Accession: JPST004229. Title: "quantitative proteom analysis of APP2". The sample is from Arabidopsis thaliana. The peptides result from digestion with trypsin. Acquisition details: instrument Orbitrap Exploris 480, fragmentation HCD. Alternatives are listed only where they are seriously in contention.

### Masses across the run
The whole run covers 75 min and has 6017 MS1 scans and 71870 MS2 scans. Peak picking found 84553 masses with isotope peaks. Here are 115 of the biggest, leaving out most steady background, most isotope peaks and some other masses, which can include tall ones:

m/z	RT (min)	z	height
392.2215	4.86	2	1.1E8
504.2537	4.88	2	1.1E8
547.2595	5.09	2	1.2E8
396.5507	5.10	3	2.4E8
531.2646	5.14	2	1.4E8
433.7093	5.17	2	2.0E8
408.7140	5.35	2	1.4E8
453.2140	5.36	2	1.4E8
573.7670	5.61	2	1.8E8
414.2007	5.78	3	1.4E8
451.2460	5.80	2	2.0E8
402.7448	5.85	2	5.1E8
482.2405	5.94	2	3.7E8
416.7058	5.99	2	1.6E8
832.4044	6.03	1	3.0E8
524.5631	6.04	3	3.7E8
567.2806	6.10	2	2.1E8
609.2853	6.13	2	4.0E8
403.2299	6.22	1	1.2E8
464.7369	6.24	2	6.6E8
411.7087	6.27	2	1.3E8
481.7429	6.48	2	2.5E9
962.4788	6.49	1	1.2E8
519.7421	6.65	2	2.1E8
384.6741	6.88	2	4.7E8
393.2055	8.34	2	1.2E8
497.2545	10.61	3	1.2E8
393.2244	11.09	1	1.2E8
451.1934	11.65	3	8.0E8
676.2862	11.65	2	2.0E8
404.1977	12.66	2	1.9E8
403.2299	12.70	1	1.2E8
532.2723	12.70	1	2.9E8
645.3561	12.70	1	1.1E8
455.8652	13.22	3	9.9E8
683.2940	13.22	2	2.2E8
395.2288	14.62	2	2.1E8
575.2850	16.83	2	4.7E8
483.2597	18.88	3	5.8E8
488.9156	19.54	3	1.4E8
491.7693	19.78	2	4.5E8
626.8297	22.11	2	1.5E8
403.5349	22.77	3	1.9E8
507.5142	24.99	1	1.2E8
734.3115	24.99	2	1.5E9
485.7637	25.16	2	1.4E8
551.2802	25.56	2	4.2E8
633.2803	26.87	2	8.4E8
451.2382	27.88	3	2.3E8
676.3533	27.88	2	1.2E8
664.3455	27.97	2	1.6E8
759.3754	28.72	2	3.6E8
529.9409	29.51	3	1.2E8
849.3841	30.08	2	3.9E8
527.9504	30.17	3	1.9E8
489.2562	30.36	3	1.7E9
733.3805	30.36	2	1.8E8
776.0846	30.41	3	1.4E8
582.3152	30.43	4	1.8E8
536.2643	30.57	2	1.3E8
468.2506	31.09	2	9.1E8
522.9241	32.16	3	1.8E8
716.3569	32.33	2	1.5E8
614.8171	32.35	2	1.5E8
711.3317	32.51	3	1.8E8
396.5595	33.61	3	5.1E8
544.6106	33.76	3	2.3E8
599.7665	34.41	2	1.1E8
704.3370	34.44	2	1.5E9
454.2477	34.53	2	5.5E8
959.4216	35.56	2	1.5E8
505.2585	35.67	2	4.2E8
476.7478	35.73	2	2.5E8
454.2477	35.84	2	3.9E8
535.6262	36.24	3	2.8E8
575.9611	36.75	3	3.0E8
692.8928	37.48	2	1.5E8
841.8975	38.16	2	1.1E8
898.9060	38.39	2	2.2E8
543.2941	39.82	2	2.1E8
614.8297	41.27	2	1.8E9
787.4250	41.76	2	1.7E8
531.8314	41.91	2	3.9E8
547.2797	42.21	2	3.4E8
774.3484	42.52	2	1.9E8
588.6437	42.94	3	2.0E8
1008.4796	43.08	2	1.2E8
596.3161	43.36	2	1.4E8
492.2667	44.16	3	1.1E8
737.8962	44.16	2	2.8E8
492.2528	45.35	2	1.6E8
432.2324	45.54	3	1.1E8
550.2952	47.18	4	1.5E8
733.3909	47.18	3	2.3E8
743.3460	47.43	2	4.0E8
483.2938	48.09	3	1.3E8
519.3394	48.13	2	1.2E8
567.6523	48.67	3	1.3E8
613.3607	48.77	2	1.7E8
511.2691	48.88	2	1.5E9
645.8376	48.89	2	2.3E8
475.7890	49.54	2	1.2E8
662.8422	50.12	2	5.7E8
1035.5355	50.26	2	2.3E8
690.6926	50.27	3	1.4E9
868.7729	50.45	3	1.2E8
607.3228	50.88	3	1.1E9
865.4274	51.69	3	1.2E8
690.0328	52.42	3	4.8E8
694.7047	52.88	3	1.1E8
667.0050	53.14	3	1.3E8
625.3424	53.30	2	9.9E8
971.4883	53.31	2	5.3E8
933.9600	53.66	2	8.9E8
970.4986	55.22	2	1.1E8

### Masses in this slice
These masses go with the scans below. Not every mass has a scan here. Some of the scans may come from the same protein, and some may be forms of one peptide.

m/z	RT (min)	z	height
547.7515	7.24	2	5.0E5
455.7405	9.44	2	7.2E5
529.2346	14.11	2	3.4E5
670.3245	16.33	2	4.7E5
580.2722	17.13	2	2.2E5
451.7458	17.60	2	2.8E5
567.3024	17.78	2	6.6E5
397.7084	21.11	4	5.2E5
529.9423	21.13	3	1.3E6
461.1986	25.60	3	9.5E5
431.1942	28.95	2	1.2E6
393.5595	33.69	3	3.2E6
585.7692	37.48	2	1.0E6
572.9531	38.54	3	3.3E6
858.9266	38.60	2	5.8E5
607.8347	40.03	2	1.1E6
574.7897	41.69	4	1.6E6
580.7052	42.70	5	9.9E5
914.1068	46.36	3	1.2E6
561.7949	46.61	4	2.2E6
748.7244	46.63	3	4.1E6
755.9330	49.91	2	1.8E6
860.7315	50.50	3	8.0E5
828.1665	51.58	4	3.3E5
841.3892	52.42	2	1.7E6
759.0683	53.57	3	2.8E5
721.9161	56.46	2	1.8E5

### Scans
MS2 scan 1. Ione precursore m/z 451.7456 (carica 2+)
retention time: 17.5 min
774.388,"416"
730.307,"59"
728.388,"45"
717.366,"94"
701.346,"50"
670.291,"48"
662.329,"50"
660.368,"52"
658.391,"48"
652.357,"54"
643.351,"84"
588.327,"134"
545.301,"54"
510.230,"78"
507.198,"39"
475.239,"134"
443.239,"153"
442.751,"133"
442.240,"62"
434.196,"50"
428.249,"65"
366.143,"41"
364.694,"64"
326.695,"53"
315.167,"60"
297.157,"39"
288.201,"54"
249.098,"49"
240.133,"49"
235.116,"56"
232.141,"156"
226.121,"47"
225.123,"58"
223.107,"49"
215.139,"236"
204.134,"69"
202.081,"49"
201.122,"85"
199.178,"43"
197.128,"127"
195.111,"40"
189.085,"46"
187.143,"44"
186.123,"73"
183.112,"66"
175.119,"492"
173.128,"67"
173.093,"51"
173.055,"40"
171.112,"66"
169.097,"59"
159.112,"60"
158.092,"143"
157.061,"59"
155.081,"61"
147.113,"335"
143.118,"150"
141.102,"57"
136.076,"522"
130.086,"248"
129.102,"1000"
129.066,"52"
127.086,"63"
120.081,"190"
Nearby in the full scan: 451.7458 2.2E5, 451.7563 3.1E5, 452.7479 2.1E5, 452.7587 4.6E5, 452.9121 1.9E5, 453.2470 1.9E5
Peak annotations: 175.119 = y1 | 475.239 = y4 | 588.327 = y5 | 717.366 = y6 | 774.388 = y7 | 186.123 = b2 | 315.167 = b3 | 428.249 = b4 | 158.092 = y1-NH3 | 169.097 = b2-NH3 | 297.157 = b3-H2O
Top candidate: KGEIGGWR - confident, 99%
Protein: Cytosolic sulfotransferase 12 (SOT12, P52839) (or a close relative)

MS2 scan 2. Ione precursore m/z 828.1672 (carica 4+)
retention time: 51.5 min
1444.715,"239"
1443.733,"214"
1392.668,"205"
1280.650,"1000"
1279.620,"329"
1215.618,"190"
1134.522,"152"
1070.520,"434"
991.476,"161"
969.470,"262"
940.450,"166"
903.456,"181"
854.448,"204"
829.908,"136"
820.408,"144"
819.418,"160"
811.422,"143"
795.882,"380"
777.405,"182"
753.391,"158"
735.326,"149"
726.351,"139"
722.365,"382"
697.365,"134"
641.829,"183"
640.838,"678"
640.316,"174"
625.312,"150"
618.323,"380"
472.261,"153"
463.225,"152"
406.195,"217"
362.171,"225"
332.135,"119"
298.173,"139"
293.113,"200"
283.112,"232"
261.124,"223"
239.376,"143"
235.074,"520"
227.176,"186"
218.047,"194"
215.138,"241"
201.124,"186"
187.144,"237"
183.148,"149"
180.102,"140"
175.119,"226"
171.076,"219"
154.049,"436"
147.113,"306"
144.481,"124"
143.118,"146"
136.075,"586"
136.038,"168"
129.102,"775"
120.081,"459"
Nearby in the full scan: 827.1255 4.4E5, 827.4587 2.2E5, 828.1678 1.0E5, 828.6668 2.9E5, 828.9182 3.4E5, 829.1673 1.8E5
Peak annotations: 147.113 = y1 | 618.323 = y6 | 854.448 = y8 | 969.470 = y9 | 1070.520 = y10 | 1280.650 = y12 | 640.838 = y12²⁺ | 1443.733 = y13 | 722.365 = y13²⁺ | 795.882 = y14²⁺ | 235.074 = b2 | 1392.668 = b12 | 129.102 = y1-H2O | 171.076 = b2-CH4SO | 187.144 = internal-IT-CO | 215.138 = internal-IT | 227.176 = internal-LL | 261.124 = internal-LM(ox) | 293.113 = internal-YE | 362.171 = internal-TLM(ox) | 406.195 = internal-YEL | 136.075 = Imm-Y
Top candidate: SM(ox)YELLKPDGELITLM(ox)YPITDHVGGPPYK - probable, 90%
Protein: Thiocyanate methyltransferase 1 (HOL1, Q0WP12)

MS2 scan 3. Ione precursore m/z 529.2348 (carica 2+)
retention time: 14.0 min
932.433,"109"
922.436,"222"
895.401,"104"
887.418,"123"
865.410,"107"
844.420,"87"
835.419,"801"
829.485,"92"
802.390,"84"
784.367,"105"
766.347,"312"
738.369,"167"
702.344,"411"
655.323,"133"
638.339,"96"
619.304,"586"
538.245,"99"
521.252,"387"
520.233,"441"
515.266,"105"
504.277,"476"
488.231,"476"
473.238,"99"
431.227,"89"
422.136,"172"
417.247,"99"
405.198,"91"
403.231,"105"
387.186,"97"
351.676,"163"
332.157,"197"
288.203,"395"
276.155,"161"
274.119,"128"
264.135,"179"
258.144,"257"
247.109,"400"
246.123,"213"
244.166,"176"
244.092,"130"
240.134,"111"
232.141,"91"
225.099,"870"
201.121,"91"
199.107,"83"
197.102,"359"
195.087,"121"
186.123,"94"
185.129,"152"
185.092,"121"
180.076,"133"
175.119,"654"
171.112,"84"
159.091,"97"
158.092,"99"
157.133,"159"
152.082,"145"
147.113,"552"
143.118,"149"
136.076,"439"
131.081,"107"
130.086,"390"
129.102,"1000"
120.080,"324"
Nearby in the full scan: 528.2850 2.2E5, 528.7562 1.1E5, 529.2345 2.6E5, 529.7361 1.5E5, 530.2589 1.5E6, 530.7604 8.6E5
Peak annotations: 175.119 = y1 | 288.203 = y2 | 417.247 = y3 | 504.277 = y4 | 619.304 = y5 | 766.347 = y6 | 158.092 = y1-NH3 | 702.344 = y6-CH4SO | 865.410 = y7-CH4SO | 274.119 = b2-H2O | 422.136 = b3-NH3 | 264.135 = a2 | 520.233 = p-H2O²⁺ | 136.076 = Imm-Y
Top candidate: QYM(ox)DSEIR - confident, 99%
Protein: Vacuolar-sorting receptor 3 (VSR3, O80977) (or a close relative)

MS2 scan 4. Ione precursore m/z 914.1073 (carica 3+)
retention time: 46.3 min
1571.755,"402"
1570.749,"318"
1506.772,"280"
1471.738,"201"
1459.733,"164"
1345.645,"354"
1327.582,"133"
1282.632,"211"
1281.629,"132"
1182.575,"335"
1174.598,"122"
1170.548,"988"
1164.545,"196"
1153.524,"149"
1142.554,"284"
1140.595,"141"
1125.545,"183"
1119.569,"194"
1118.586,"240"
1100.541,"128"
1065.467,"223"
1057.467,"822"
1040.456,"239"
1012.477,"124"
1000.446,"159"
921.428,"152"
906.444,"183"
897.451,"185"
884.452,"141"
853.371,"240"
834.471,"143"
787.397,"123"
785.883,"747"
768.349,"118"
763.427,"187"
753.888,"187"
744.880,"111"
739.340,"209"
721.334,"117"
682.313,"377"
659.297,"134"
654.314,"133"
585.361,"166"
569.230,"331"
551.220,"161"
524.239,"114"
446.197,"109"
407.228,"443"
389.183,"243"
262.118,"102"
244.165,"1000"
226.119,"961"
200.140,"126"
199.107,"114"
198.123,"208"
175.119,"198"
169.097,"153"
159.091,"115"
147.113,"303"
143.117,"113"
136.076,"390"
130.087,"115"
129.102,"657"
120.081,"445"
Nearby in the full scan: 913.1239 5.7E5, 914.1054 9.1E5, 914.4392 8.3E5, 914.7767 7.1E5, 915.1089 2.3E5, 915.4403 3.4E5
Peak annotations: 147.113 = y1 | 244.165 = y2 | 407.228 = y3 | 763.427 = y7 | 834.471 = y8 | 1125.545 = y11 | 1182.575 = y12 | 1345.645 = y13 | 1570.749 = y15 | 785.883 = y15²⁺ | 569.230 = b6 | 682.313 = b7 | 739.340 = b8 | 853.371 = b9 | 1000.446 = b10 | 1057.467 = b11 | 1170.548 = b12 | 129.102 = y1-H2O | 130.087 = y1-NH3 | 1118.586 = y12-CH4SO | 551.220 = b6-H2O | 721.334 = b8-H2O | 1040.456 = b11-NH3 | 1153.524 = b12-NH3 | 654.314 = a7 | 1142.554 = a12 | 198.123 = internal-PQ-CO | 226.119 = internal-PQ | 262.118 = internal-NF | 389.183 = internal-PQY | 120.081 = Imm-F | 136.076 = Imm-Y | 1571.755 = y15 isotope
Top candidate: GTHDSAIGNFGIPQYGGSM(ox)AGTVVYPK - confident, 99%
Protein: Vacuolar-sorting receptor 3 (VSR3, O80977) (or a close relative)

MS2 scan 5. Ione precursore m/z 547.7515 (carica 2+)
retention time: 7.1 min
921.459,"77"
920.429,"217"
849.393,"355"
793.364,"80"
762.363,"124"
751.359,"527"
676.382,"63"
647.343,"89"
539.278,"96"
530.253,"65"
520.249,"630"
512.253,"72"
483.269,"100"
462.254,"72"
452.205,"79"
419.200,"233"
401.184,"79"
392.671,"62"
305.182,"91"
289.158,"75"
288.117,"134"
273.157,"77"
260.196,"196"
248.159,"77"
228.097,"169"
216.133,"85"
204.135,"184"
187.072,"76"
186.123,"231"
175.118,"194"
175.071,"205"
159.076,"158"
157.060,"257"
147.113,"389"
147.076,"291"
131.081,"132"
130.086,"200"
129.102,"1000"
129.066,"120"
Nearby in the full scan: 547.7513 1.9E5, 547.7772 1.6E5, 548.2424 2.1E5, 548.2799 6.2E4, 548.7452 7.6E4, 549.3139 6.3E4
Peak annotations: 147.113 = y1 | 260.196 = y2 | 462.254 = y4 | 920.429 = y8 | 175.071 = b2 | 129.102 = y1-H2O | 130.086 = y1-NH3 | 452.205 = y8-NH3²⁺ | 157.060 = b2-H2O | 147.076 = a2
Top candidate: SSSQQDDSLK - probable, 90%
Protein: MMS19 nucleotide excision repair protein homolog (MMS19, Q0WVF8)

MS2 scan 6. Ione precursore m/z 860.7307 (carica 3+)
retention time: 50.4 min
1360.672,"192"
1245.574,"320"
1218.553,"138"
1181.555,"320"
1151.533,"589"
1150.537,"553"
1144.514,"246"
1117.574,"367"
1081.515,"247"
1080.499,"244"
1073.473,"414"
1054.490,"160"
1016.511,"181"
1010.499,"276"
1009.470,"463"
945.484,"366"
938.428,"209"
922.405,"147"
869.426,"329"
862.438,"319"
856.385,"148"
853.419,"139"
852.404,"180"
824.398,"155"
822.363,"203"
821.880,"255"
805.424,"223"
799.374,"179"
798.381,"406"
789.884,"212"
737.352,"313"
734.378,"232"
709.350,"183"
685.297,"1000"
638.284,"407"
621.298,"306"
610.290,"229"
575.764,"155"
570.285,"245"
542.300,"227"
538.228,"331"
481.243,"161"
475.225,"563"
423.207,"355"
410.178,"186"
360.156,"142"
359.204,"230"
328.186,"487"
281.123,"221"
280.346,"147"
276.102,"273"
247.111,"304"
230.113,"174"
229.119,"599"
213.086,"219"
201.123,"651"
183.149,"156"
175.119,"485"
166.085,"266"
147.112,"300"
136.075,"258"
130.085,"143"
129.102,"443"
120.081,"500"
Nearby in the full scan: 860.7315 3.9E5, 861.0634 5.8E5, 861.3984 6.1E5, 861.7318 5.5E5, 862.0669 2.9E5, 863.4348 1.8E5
Peak annotations: 175.119 = y1 | 853.419 = y7 | 1073.473 = y9 | 1144.514 = y10 | 1245.574 = y11 | 821.880 = y16²⁺ | 922.405 = y18²⁺ | 229.119 = b2 | 328.186 = b3 | 475.225 = b4 | 638.284 = b5 | 737.352 = b6 | 938.428 = b8 | 856.385 = y17-H2O²⁺ | 1218.553 = b12-H2O | 201.123 = a2 | 610.290 = a5 | 230.113 = internal-TAG | 120.081 = Imm-F | 136.075 = Imm-Y
Top candidate: DIVM(ox)YVNSPGGSVTAGM(diox)AIFDTMR - possible, 40%
Protein: ATP-dependent Clp protease proteolytic subunit 5, chloroplastic (CLPP5, Q9S834), if the peptide is right

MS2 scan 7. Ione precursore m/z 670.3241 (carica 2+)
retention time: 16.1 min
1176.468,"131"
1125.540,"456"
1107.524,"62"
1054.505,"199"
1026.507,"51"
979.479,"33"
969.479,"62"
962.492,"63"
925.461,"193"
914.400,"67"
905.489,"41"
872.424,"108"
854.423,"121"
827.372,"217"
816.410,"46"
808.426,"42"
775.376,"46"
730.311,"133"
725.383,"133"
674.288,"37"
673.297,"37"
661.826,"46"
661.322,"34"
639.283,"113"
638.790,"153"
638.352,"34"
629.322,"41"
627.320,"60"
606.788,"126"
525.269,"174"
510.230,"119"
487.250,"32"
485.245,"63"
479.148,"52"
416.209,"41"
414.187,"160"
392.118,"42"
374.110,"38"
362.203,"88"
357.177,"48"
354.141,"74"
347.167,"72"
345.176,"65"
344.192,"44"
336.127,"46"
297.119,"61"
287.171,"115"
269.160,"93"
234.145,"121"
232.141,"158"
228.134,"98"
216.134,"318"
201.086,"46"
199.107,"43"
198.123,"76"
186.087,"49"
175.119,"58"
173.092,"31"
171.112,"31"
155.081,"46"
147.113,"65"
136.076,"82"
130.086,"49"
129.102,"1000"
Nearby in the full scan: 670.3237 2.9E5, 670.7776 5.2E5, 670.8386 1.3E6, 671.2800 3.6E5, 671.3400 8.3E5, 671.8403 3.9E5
Peak annotations: 175.119 = y1 | 775.376 = y6 | 872.424 = y7 | 969.479 = y8 | 485.245 = y8²⁺ | 1026.507 = y9 | 186.087 = b2 | 808.426 = y7-CH4SO | 854.423 = y7-H2O | 905.489 = y8-CH4SO | 297.119 = b3-NH3 | 354.141 = b4-NH3 | 661.322 = p-H2O²⁺ | 661.826 = p-H2O²⁺ isotope
Top candidate: QGQGPPPM(ox)VQER - probable, 90%
Protein: ATP-dependent Clp protease proteolytic subunit 5, chloroplastic (CLPP5, Q9S834)

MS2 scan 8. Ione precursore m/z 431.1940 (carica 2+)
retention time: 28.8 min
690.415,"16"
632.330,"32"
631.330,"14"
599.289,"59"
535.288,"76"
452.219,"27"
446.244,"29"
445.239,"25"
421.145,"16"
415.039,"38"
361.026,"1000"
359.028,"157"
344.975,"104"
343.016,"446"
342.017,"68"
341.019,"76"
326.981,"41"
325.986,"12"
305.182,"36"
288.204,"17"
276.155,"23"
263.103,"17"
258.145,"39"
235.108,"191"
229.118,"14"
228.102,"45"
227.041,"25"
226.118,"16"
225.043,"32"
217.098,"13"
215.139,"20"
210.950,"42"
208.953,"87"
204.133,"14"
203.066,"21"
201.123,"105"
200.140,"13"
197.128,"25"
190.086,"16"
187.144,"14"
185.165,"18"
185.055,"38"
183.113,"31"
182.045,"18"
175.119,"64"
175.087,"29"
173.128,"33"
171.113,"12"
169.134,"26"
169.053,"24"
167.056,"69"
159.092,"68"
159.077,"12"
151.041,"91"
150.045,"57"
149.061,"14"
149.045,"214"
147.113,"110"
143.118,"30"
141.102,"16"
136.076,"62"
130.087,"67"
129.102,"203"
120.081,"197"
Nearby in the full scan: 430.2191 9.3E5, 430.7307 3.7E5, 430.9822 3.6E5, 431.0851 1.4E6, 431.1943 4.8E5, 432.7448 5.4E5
Peak annotations: 147.113 = y1 | 305.182 = y3 | 452.219 = y4 | 599.289 = y5 | 263.103 = b2 | 129.102 = y1-H2O | 130.087 = y1-NH3 | 200.140 = y2-H2O | 201.123 = y2-NH3 | 535.288 = y5-CH4SO | 235.108 = a2 | 120.081 = Imm-F
Top candidate: DFFM(ox)SAK - confident, 98%
Protein: ATP-dependent Clp protease proteolytic subunit 5, chloroplastic (CLPP5, Q9S834)

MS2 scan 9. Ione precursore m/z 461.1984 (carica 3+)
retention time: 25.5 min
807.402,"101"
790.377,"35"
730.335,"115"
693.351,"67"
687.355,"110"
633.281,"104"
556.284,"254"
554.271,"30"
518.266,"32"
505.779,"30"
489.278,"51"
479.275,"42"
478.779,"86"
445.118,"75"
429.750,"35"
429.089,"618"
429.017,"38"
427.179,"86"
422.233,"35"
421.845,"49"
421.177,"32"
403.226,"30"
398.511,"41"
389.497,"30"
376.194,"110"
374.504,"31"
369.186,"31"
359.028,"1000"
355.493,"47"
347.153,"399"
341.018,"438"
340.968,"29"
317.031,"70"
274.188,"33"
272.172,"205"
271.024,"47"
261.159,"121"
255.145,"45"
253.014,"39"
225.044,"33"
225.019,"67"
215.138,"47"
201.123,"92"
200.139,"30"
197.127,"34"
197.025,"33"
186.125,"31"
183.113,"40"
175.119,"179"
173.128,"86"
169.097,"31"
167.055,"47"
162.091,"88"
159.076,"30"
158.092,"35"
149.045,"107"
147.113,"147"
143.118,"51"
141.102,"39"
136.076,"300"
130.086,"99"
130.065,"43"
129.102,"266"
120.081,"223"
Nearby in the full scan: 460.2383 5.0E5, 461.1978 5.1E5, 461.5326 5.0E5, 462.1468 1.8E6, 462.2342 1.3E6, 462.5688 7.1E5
Peak annotations: -
Top candidate: unassigned

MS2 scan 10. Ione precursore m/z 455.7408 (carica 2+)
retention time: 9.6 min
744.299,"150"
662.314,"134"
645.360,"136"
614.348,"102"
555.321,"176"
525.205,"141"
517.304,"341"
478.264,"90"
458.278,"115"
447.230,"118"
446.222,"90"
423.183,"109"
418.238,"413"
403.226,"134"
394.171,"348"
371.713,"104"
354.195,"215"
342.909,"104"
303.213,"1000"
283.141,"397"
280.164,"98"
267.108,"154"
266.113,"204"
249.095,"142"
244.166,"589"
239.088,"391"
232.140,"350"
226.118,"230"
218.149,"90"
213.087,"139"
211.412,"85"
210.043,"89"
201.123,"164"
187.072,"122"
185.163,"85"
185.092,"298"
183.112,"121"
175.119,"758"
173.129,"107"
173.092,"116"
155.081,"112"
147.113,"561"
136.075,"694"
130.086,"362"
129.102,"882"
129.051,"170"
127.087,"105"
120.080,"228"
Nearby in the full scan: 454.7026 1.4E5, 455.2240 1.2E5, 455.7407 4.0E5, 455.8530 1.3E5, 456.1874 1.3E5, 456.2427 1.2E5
Peak annotations: 175.119 = y1 | 303.213 = y2 | 418.238 = y3 | 517.304 = y4 | 645.360 = y5 | 371.713 = y6²⁺ | 266.113 = b3 | 394.171 = b4 | 447.230 = p-NH3²⁺ | 283.141 = internal-GPQ
Top candidate: (pyro)-QGPQVDKR - confident, 99%
Protein: Aldehyde dehydrogenase family 2 member C4 (ALDH2C4, Q56YU0)

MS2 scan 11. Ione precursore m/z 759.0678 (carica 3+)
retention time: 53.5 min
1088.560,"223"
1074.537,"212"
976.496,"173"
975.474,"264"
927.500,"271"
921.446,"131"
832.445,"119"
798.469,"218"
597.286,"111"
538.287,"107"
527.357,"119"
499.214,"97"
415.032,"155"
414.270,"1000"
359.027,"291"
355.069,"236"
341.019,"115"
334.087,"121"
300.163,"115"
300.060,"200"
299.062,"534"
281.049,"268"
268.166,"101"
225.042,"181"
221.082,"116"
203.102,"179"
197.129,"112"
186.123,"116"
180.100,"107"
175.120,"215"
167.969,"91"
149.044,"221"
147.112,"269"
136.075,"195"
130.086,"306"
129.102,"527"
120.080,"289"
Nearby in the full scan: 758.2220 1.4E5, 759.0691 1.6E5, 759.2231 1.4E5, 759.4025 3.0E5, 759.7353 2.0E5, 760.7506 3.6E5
Peak annotations: 147.112 = y1 | 414.270 = y4 | 527.357 = y5 | 798.469 = y8 | 1074.537 = y10 | 203.102 = b2 | 975.474 = b9 | 1088.560 = b10 | 129.102 = y1-H2O | 130.086 = y1-NH3 | 186.123 = internal-GK | 268.166 = internal-IPG | 120.080 = Imm-F
Top candidate: TTDGKPFVELLM(ox)EN(deam)GVIPGIK - probable, 85%
Protein: Fructose-bisphosphate aldolase 5, cytosolic (FBA5, O65581)

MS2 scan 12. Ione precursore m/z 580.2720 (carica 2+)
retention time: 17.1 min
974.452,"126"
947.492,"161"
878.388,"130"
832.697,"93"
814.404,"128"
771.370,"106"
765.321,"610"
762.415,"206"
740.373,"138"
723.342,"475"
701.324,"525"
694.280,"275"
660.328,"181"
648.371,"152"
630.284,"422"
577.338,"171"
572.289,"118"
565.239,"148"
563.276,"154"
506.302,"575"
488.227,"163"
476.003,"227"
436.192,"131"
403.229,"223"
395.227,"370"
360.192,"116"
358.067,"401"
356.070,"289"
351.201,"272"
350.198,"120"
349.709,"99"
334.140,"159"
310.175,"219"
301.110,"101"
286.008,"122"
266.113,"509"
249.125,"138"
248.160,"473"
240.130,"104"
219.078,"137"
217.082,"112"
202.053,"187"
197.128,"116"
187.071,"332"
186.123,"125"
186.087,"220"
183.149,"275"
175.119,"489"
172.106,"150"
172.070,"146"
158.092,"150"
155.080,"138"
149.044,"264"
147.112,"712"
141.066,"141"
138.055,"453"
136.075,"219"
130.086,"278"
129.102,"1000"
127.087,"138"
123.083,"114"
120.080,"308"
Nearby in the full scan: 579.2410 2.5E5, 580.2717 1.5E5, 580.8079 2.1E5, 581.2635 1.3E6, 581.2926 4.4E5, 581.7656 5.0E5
Peak annotations: 147.112 = y1 | 248.160 = y2 | 395.227 = y3 | 360.192 = b3 | 765.321 = b6 | 129.102 = y1-H2O | 130.086 = y1-NH3 | 197.128 = b2-CH4SO | 120.080 = Imm-F
Top candidate: IM(ox)VEEM(ox)FTK - unlikely, 30%
Protein: Putative U-box domain-containing protein 42 (PUB42, Q9CAA7), if the peptide is right

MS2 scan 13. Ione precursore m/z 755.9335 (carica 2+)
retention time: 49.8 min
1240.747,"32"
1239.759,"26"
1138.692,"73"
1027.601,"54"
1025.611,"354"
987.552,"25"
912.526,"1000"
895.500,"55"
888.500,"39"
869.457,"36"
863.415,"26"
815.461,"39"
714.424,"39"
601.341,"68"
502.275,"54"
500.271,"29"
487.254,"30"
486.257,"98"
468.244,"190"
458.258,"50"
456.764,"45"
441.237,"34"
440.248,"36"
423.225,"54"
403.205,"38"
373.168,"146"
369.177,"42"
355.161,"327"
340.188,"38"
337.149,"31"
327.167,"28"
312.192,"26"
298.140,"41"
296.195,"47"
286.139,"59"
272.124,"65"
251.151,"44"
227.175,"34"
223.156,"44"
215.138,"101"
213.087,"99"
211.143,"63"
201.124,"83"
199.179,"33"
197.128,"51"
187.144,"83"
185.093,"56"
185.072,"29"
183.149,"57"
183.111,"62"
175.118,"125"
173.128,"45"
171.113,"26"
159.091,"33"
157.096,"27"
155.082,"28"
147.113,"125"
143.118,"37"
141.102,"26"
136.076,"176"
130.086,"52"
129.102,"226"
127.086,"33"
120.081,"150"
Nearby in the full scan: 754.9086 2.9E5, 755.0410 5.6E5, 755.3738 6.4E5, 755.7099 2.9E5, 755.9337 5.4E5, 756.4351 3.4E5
Peak annotations: 175.118 = y1 | 403.205 = y3 | 502.275 = y4 | 601.341 = y5 | 714.424 = y6 | 815.461 = y7 | 912.526 = y8 | 456.764 = y8²⁺ | 1025.611 = y9 | 1138.692 = y10 | 1239.759 = y11 | 272.124 = b3 | 373.168 = b4 | 486.257 = b5 | 895.500 = y8-NH3 | 355.161 = b4-H2O | 468.244 = b5-H2O | 458.258 = a5 | 173.128 = internal-VT-CO | 183.111 = internal-VT-H2O | 183.149 = internal-LP-CO | 187.144 = internal-TI-CO | 197.128 = internal-TI-H2O | 199.179 = internal-IL-CO | 201.124 = internal-VT | 211.143 = internal-LP | 215.138 = internal-TI | 227.175 = internal-IL | 312.192 = internal-LPT
Top candidate: GDVTILPTLVVNNR - confident, 99%
Protein: Vacuolar-sorting receptor 3 (VSR3, O80977) (or a close relative)

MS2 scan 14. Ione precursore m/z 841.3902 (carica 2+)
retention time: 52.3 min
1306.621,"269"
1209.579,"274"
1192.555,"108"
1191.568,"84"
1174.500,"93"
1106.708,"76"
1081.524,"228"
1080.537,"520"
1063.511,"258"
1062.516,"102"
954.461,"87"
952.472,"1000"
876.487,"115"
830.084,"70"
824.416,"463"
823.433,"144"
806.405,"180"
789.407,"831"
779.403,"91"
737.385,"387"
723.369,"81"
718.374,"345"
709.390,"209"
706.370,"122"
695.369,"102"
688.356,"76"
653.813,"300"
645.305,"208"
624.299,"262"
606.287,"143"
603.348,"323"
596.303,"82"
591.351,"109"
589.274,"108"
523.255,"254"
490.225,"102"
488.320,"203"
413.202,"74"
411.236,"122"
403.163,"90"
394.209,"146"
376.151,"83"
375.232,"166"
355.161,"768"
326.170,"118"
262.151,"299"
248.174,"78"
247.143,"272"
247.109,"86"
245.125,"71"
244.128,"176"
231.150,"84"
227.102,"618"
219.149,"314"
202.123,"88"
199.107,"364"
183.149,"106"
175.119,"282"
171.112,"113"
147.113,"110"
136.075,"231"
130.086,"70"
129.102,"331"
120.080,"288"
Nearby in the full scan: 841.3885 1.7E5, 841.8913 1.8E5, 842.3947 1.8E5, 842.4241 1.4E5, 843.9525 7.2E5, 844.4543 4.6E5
Peak annotations: 175.119 = y1 | 262.151 = y2 | 375.232 = y3 | 488.320 = y4 | 603.348 = y5 | 718.374 = y6 | 789.407 = y7 | 952.472 = y8 | 1080.537 = y9 | 1209.579 = y10 | 1306.621 = y11 | 653.813 = y11²⁺ | 376.151 = b3 | 245.125 = y2-NH3 | 1062.516 = y9-H2O | 1063.511 = y9-NH3 | 1191.568 = y10-H2O | 1192.555 = y10-NH3 | 645.305 = y11-NH3²⁺ | 247.109 = a2 | 171.112 = internal-TP-CO | 199.107 = internal-TP | 227.102 = internal-PE | 355.161 = internal-PEQ | 136.075 = Imm-Y
Top candidate: (pyro)-QYTPEQYADDLISR - confident, 99%
Protein: GDSL esterase/lipase At1g29660 (At1g29660, Q9C7N5)

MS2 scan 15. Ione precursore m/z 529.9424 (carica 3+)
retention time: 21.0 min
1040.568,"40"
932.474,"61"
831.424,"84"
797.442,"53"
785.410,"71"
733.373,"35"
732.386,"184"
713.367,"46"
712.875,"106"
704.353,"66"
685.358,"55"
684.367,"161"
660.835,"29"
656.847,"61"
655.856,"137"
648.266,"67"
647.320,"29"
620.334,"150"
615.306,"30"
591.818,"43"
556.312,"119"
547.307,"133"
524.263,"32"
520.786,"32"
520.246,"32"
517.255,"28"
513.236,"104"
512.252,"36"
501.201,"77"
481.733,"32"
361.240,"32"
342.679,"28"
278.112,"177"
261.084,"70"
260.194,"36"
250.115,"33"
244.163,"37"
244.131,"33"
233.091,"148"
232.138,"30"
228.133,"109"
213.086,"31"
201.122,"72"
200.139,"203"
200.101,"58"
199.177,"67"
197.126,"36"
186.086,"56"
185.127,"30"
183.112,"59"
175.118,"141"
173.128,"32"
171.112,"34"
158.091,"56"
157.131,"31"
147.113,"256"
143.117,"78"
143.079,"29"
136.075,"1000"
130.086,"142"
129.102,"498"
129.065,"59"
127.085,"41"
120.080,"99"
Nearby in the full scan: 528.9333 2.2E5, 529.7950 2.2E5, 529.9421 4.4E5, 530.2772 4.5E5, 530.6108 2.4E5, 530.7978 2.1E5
Peak annotations: 147.113 = y1 | 260.194 = y2 | 361.240 = y3 | 547.307 = y5 | 684.367 = y6 | 342.679 = y6²⁺ | 797.442 = y7 | 1040.568 = y9 | 520.786 = y9²⁺ | 556.312 = y10²⁺ | 591.818 = y11²⁺ | 620.334 = y12²⁺ | 655.856 = y13²⁺ | 712.875 = y14²⁺ | 278.112 = b2 | 129.102 = y1-H2O | 130.086 = y1-NH3 | 704.353 = y14-NH3²⁺ | 261.084 = b2-NH3 | 512.252 = b10-H2O²⁺ | 250.115 = a2 | 524.263 = p-NH3³⁺ | 129.065 = internal-AG | 143.079 = internal-AA | 158.091 = internal-NA-CO | 186.086 = internal-NA | 200.101 = internal-AGA | 136.075 = Imm-Y
Top candidate: YNAGAADKIHGETLK - confident, 99%
Protein: Aldehyde dehydrogenase family 2 member C4 (ALDH2C4, Q56YU0)

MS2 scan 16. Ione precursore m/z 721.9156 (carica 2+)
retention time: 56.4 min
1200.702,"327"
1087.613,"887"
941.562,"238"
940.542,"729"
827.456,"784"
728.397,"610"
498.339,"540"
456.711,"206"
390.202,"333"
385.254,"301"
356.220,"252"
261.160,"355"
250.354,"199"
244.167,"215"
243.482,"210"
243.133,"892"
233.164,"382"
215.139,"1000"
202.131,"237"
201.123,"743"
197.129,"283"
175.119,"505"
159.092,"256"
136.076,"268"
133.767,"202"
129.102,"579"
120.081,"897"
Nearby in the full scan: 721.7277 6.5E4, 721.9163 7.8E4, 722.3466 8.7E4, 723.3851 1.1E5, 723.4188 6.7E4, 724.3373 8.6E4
Peak annotations: 175.119 = y1 | 385.254 = y3 | 498.339 = y4 | 728.397 = y6 | 827.456 = y7 | 940.542 = y8 | 1087.613 = y9 | 1200.702 = y10 | 243.133 = b2 | 356.220 = b3 | 215.139 = a2 | 233.164 = internal-IF-CO | 261.160 = internal-IF | 120.081 = Imm-F
Top candidate: EIIFLVDDIPIR - confident, 99%
Protein: Probable xyloglucan endotransglucosylase/hydrolase protein 32 (XTH32, Q9SJL9)

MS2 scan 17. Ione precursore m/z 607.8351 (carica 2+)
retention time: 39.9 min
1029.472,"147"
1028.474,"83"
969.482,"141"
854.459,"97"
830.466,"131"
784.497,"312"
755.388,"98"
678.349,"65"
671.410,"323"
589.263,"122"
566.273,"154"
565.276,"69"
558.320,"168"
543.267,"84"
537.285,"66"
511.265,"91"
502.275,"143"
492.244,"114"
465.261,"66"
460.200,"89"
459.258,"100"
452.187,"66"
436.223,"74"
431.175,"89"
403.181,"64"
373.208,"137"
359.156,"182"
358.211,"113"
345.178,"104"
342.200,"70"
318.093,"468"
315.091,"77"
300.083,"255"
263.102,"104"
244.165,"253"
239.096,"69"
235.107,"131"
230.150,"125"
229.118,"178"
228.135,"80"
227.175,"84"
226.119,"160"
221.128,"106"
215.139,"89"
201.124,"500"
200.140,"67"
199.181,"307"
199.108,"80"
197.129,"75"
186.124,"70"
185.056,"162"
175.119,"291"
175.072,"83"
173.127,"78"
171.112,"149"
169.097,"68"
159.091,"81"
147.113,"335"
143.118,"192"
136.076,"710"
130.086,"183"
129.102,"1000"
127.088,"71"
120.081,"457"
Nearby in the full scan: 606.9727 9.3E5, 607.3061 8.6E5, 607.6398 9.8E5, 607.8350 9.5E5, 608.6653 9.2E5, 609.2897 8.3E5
Peak annotations: 147.113 = y1 | 244.165 = y2 | 358.211 = y3 | 459.258 = y4 | 558.320 = y5 | 671.410 = y6 | 784.497 = y7 | 318.093 = b3 | 431.175 = b4 | 129.102 = y1-H2O | 130.086 = y1-NH3 | 185.056 = b2-H2O | 300.083 = b3-H2O | 175.072 = a2 | 403.181 = a4 | 342.200 = internal-DII
Top candidate: DSDIILVTNPK - confident, 99%
Protein: Cytosolic sulfotransferase 12 (SOT12, P52839)

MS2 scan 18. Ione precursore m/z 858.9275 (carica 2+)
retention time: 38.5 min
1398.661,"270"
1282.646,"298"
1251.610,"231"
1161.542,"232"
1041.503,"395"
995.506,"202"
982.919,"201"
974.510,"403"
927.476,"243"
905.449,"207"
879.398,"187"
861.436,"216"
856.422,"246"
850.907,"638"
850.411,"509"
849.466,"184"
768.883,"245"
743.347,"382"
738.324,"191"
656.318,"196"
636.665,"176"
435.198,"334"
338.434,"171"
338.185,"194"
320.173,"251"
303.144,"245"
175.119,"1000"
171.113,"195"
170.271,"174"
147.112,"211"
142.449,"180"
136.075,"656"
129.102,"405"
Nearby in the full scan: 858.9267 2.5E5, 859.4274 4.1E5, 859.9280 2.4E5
Peak annotations: 175.119 = y1 | 743.347 = y6 | 856.422 = y7 | 927.476 = y8 | 1041.503 = y9 | 1282.646 = y11 | 320.173 = b2 | 435.198 = b3 | 861.436 = b7 | 974.510 = b8 | 1251.610 = b10 | 768.883 = y13-NH3²⁺ | 303.144 = b2-NH3 | 850.411 = p-NH3²⁺ | 136.075 = Imm-Y | 850.907 = p-NH3²⁺ isotope
Top candidate: YRDQLNALYNYGAR - confident, 99%
Protein: GDSL esterase/lipase At1g29660 (At1g29660, Q9C7N5)

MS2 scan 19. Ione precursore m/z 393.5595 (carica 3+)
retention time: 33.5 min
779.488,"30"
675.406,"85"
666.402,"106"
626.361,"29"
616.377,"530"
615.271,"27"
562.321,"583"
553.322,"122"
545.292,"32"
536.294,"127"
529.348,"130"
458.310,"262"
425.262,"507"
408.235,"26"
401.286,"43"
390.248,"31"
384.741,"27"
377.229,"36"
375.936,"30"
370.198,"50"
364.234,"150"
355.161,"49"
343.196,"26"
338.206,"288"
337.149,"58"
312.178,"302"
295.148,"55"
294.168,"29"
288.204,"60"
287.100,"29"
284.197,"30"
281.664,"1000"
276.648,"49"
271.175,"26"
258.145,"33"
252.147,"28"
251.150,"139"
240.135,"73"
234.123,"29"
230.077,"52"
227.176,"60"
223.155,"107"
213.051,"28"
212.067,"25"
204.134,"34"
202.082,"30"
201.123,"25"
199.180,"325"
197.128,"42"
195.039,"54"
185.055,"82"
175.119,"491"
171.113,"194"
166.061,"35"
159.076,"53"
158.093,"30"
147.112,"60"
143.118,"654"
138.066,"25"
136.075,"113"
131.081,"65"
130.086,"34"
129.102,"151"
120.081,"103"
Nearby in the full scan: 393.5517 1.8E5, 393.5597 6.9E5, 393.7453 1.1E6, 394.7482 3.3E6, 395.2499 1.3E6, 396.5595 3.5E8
Peak annotations: 175.119 = y1 | 312.178 = y2 | 425.262 = y3 | 553.322 = y4 | 666.402 = y5 | 779.488 = y6 | 390.248 = y6²⁺ | 230.077 = b2 | 287.100 = b3 | 158.093 = y1-NH3 | 294.168 = y2-H2O | 295.148 = y2-NH3 | 408.235 = y3-NH3 | 536.294 = y4-NH3 | 212.067 = b2-H2O | 213.051 = b2-NH3 | 202.082 = a2 | 284.197 = internal-GLL
Top candidate: DNGLLLQIHR - likely, 75%

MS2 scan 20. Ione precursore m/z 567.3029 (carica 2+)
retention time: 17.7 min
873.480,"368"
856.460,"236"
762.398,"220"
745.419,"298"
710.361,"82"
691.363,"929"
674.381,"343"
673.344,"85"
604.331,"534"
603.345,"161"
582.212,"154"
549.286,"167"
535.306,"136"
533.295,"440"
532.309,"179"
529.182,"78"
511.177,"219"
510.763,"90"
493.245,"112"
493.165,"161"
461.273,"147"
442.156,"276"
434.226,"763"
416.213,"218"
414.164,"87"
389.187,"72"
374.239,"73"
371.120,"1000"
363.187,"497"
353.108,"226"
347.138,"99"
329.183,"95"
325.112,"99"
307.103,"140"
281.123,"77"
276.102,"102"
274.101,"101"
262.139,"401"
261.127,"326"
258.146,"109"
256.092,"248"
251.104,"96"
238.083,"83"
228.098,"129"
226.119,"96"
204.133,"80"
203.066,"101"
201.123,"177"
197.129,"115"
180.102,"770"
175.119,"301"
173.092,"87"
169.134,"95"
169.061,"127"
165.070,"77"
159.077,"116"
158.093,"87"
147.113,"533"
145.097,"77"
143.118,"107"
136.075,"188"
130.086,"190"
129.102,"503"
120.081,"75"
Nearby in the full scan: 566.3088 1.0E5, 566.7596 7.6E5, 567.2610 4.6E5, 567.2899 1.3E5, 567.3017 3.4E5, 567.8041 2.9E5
Peak annotations: 147.113 = y1 | 374.239 = y3 | 461.273 = y4 | 532.309 = y5 | 603.345 = y6 | 674.381 = y7 | 745.419 = y8 | 873.480 = y9 | 510.763 = y10²⁺ | 261.127 = b2 | 389.187 = b3 | 129.102 = y1-H2O | 130.086 = y1-NH3 | 258.146 = y5-NH3²⁺ | 329.183 = y7-NH3²⁺ | 856.460 = y9-NH3 | 197.129 = b2-CH4SO | 535.306 = p-CH4SO²⁺ | 347.138 = internal-M(ox)QA
Top candidate: IM(ox)QAAAASNLK - confident, 99%
Protein: Aldehyde dehydrogenase family 2 member C4 (ALDH2C4, Q56YU0)

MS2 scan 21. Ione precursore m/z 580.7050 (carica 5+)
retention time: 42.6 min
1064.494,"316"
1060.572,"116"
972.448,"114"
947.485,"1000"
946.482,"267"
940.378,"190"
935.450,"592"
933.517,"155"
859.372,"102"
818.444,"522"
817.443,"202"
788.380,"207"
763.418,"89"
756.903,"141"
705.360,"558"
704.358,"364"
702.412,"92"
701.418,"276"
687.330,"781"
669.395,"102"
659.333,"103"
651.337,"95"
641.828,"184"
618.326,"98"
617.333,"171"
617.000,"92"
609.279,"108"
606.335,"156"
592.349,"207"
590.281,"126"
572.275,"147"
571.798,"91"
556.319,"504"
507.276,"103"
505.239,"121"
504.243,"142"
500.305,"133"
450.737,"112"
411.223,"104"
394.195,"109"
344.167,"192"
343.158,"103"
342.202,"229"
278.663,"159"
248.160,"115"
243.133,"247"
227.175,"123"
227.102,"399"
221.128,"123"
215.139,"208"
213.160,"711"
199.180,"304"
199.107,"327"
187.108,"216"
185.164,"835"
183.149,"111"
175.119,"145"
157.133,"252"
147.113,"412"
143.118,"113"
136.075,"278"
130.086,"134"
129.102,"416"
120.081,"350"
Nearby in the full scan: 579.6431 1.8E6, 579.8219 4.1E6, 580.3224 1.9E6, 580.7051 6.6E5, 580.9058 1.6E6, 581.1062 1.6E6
Peak annotations: 147.113 = y1 | 590.281 = y6 | 687.330 = y7 | 344.167 = y7²⁺ | 788.380 = y8 | 394.195 = b7²⁺ | 450.737 = b8²⁺ | 507.276 = b9²⁺ | 571.798 = b10²⁺ | 933.517 = b17²⁺ | 129.102 = y1-H2O | 130.086 = y1-NH3 | 572.275 = y6-H2O | 935.450 = y18-NH3²⁺ | 641.828 = b12-H2O²⁺ | 157.133 = a2 | 343.158 = internal-LND
Top candidate: ALNDHHVLLEGTLLKPNM(ox)VTPGSDSPK - probable, 90%
Protein: Fructose-bisphosphate aldolase 5, cytosolic (FBA5, O65581)

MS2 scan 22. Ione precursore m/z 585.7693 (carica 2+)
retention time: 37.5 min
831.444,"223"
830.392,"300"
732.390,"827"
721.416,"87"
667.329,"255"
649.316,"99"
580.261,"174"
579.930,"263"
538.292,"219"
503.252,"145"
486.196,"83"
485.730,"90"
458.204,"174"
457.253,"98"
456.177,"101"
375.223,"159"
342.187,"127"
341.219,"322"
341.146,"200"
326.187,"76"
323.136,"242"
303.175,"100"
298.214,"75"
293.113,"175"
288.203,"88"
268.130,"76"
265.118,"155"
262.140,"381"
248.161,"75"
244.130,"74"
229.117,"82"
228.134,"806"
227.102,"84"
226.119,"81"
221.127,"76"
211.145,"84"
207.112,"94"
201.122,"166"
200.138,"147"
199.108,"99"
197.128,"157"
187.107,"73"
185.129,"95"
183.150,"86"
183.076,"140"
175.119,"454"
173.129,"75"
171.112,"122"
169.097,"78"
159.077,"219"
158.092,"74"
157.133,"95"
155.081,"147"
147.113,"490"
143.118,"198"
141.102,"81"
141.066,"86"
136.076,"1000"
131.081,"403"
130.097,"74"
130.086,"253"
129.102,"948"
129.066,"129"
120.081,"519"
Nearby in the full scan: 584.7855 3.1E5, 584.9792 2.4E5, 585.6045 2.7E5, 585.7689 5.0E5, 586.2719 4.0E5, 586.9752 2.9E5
Peak annotations: 147.113 = y1 | 262.140 = y2 | 375.223 = y3 | 538.292 = y4 | 667.329 = y5 | 830.392 = y6 | 183.076 = b2 | 341.146 = b4 | 129.102 = y1-H2O | 130.086 = y1-NH3 | 244.130 = y2-H2O | 649.316 = y5-H2O | 485.730 = y8-H2O²⁺ | 323.136 = b4-H2O | 486.196 = b5-H2O | 155.081 = a2 | 456.177 = internal-YEY | 136.076 = Imm-Y
Top candidate: (pyro)-QAGTYEYLDK - confident, 99%
Protein: Glutamate-1-semialdehyde 2,1-aminomutase 1, chloroplastic (GSA1, P42799)

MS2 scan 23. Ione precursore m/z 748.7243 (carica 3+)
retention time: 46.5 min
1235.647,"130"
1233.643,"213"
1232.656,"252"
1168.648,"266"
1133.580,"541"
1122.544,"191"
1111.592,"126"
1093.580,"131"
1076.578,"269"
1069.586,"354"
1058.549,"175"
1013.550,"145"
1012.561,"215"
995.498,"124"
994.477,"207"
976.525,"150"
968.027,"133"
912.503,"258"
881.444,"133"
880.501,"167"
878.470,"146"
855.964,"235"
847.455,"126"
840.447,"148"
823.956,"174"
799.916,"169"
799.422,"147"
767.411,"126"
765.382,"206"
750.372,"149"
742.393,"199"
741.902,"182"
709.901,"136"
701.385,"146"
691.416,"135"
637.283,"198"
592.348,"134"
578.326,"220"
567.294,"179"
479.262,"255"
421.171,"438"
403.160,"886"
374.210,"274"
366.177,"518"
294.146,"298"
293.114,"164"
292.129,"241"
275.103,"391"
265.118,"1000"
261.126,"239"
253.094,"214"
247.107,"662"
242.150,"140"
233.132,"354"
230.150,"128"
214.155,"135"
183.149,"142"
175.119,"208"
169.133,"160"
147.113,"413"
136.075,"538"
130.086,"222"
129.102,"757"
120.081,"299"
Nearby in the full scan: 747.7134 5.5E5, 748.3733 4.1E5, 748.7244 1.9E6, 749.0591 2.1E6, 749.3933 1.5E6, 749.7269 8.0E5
Peak annotations: 147.113 = y1 | 294.146 = y2 | 637.283 = y5 | 765.382 = y6 | 878.470 = y7 | 1076.578 = y9 | 1133.580 = y10 | 567.294 = y10²⁺ | 1232.656 = y11 | 741.902 = y13²⁺ | 799.422 = y14²⁺ | 855.964 = y15²⁺ | 912.503 = y16²⁺ | 976.525 = y17²⁺ | 293.114 = b2 | 421.171 = b3 | 1111.592 = b9 | 129.102 = y1-H2O | 130.086 = y1-NH3 | 230.150 = y2-CH4SO | 701.385 = y6-CH4SO | 1012.561 = y9-CH4SO | 1058.549 = y9-H2O | 1069.586 = y10-CH4SO | 709.901 = y13-CH4SO²⁺ | 823.956 = y15-CH4SO²⁺ | 847.455 = y15-NH3²⁺ | 880.501 = y16-CH4SO²⁺ | 968.027 = y17-NH3²⁺ | 275.103 = b2-H2O | 403.160 = b3-H2O | 995.498 = b8-NH3 | 1093.580 = b9-H2O | 265.118 = a2 | 214.155 = internal-QI-CO | 242.150 = internal-QI | 253.094 = internal-DH | 292.129 = internal-YQ | 366.177 = internal-IDH | 479.262 = internal-IIDH | 136.075 = Imm-Y
Top candidate: EYQIIDHLVGPTLKDEVM(ox)K - confident, 99%
Protein: Small ribosomal subunit protein uS5y/uS5u/uS5v (RPS2B, Q93VB8) (or a close relative)

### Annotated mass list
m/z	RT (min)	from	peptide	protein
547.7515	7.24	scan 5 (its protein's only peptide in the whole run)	SSSQQDDSLK	MMS19 (rests on one peptide)
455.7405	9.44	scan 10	(pyro)-QGPQVDKR	ALDH2C4
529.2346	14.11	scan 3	QYM(ox)DSEIR	VSR3 (or a close relative)
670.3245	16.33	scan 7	QGQGPPPM(ox)VQER	CLPP5
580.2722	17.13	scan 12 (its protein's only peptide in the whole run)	IM(ox)VEEM(ox)FTK (only a guess)	PUB42, if the peptide is right (rests on one peptide)
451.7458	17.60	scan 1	KGEIGGWR	SOT12 (or a close relative)
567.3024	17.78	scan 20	IM(ox)QAAAASNLK	ALDH2C4
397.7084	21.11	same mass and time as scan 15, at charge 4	YNAGAADKIHGETLK	ALDH2C4
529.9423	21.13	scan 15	YNAGAADKIHGETLK	ALDH2C4
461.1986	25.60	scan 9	unassigned	-
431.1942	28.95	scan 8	DFFM(ox)SAK	CLPP5
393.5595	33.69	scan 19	DNGLLLQIHR (uncertain)	-
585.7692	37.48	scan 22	(pyro)-QAGTYEYLDK	GSA1
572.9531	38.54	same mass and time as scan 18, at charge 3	YRDQLNALYNYGAR	At1g29660
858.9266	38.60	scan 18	YRDQLNALYNYGAR	At1g29660
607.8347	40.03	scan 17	DSDIILVTNPK	SOT12
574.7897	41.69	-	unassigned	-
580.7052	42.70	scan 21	ALNDHHVLLEGTLLKPNM(ox)VTPGSDSPK	FBA5
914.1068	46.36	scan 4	GTHDSAIGNFGIPQYGGSM(ox)AGTVVYPK	VSR3 (or a close relative)
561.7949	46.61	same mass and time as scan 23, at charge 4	EYQIIDHLVGPTLKDEVM(ox)K	RPS2B (or a close relative)
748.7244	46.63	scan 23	EYQIIDHLVGPTLKDEVM(ox)K	RPS2B (or a close relative)
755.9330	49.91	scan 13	GDVTILPTLVVNNR	VSR3 (or a close relative)
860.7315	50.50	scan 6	DIVM(ox)YVNSPGGSVTAGM(diox)AIFDTMR (only a guess)	CLPP5, if the peptide is right
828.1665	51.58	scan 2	SM(ox)YELLKPDGELITLM(ox)YPITDHVGGPPYK	HOL1
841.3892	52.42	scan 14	(pyro)-QYTPEQYADDLISR	At1g29660
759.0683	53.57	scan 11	TTDGKPFVELLM(ox)EN(deam)GVIPGIK	FBA5
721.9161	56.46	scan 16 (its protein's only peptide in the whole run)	EIIFLVDDIPIR	XTH32 (rests on one peptide)

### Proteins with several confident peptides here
- Scans 1 and 17: 2 peptides of Cytosolic sulfotransferase 12 (SOT12, P52839). These scans cover residues 65-75 and 291-298 of its 326 residues. 1 of the peptides could also come from a close relative.
- Scans 3, 4 and 13: 3 peptides of Vacuolar-sorting receptor 3 (VSR3, O80977). These scans cover residues 43-69, 369-382 and 597-604 of its 628 residues. Each could also come from a close relative.
- Scans 7 and 8: 2 peptides of ATP-dependent Clp protease proteolytic subunit 5, chloroplastic (CLPP5, Q9S834). These scans cover residues 100-111 and 267-273 of its 298 residues. Scan 6 may belong here too.
- Scans 10, 15 and 20: 3 peptides of Aldehyde dehydrogenase family 2 member C4 (ALDH2C4, Q56YU0). These scans cover residues 130-144, 253-263 and 341-348 of its 501 residues.
- Scans 11 and 21: 2 peptides of Fructose-bisphosphate aldolase 5, cytosolic (FBA5, O65581). These scans cover residues 83-103 and 211-237 of its 358 residues.
- Scans 14 and 18: 2 peptides of GDSL esterase/lipase At1g29660 (At1g29660, Q9C7N5). These scans cover residues 186-213 of its 364 residues.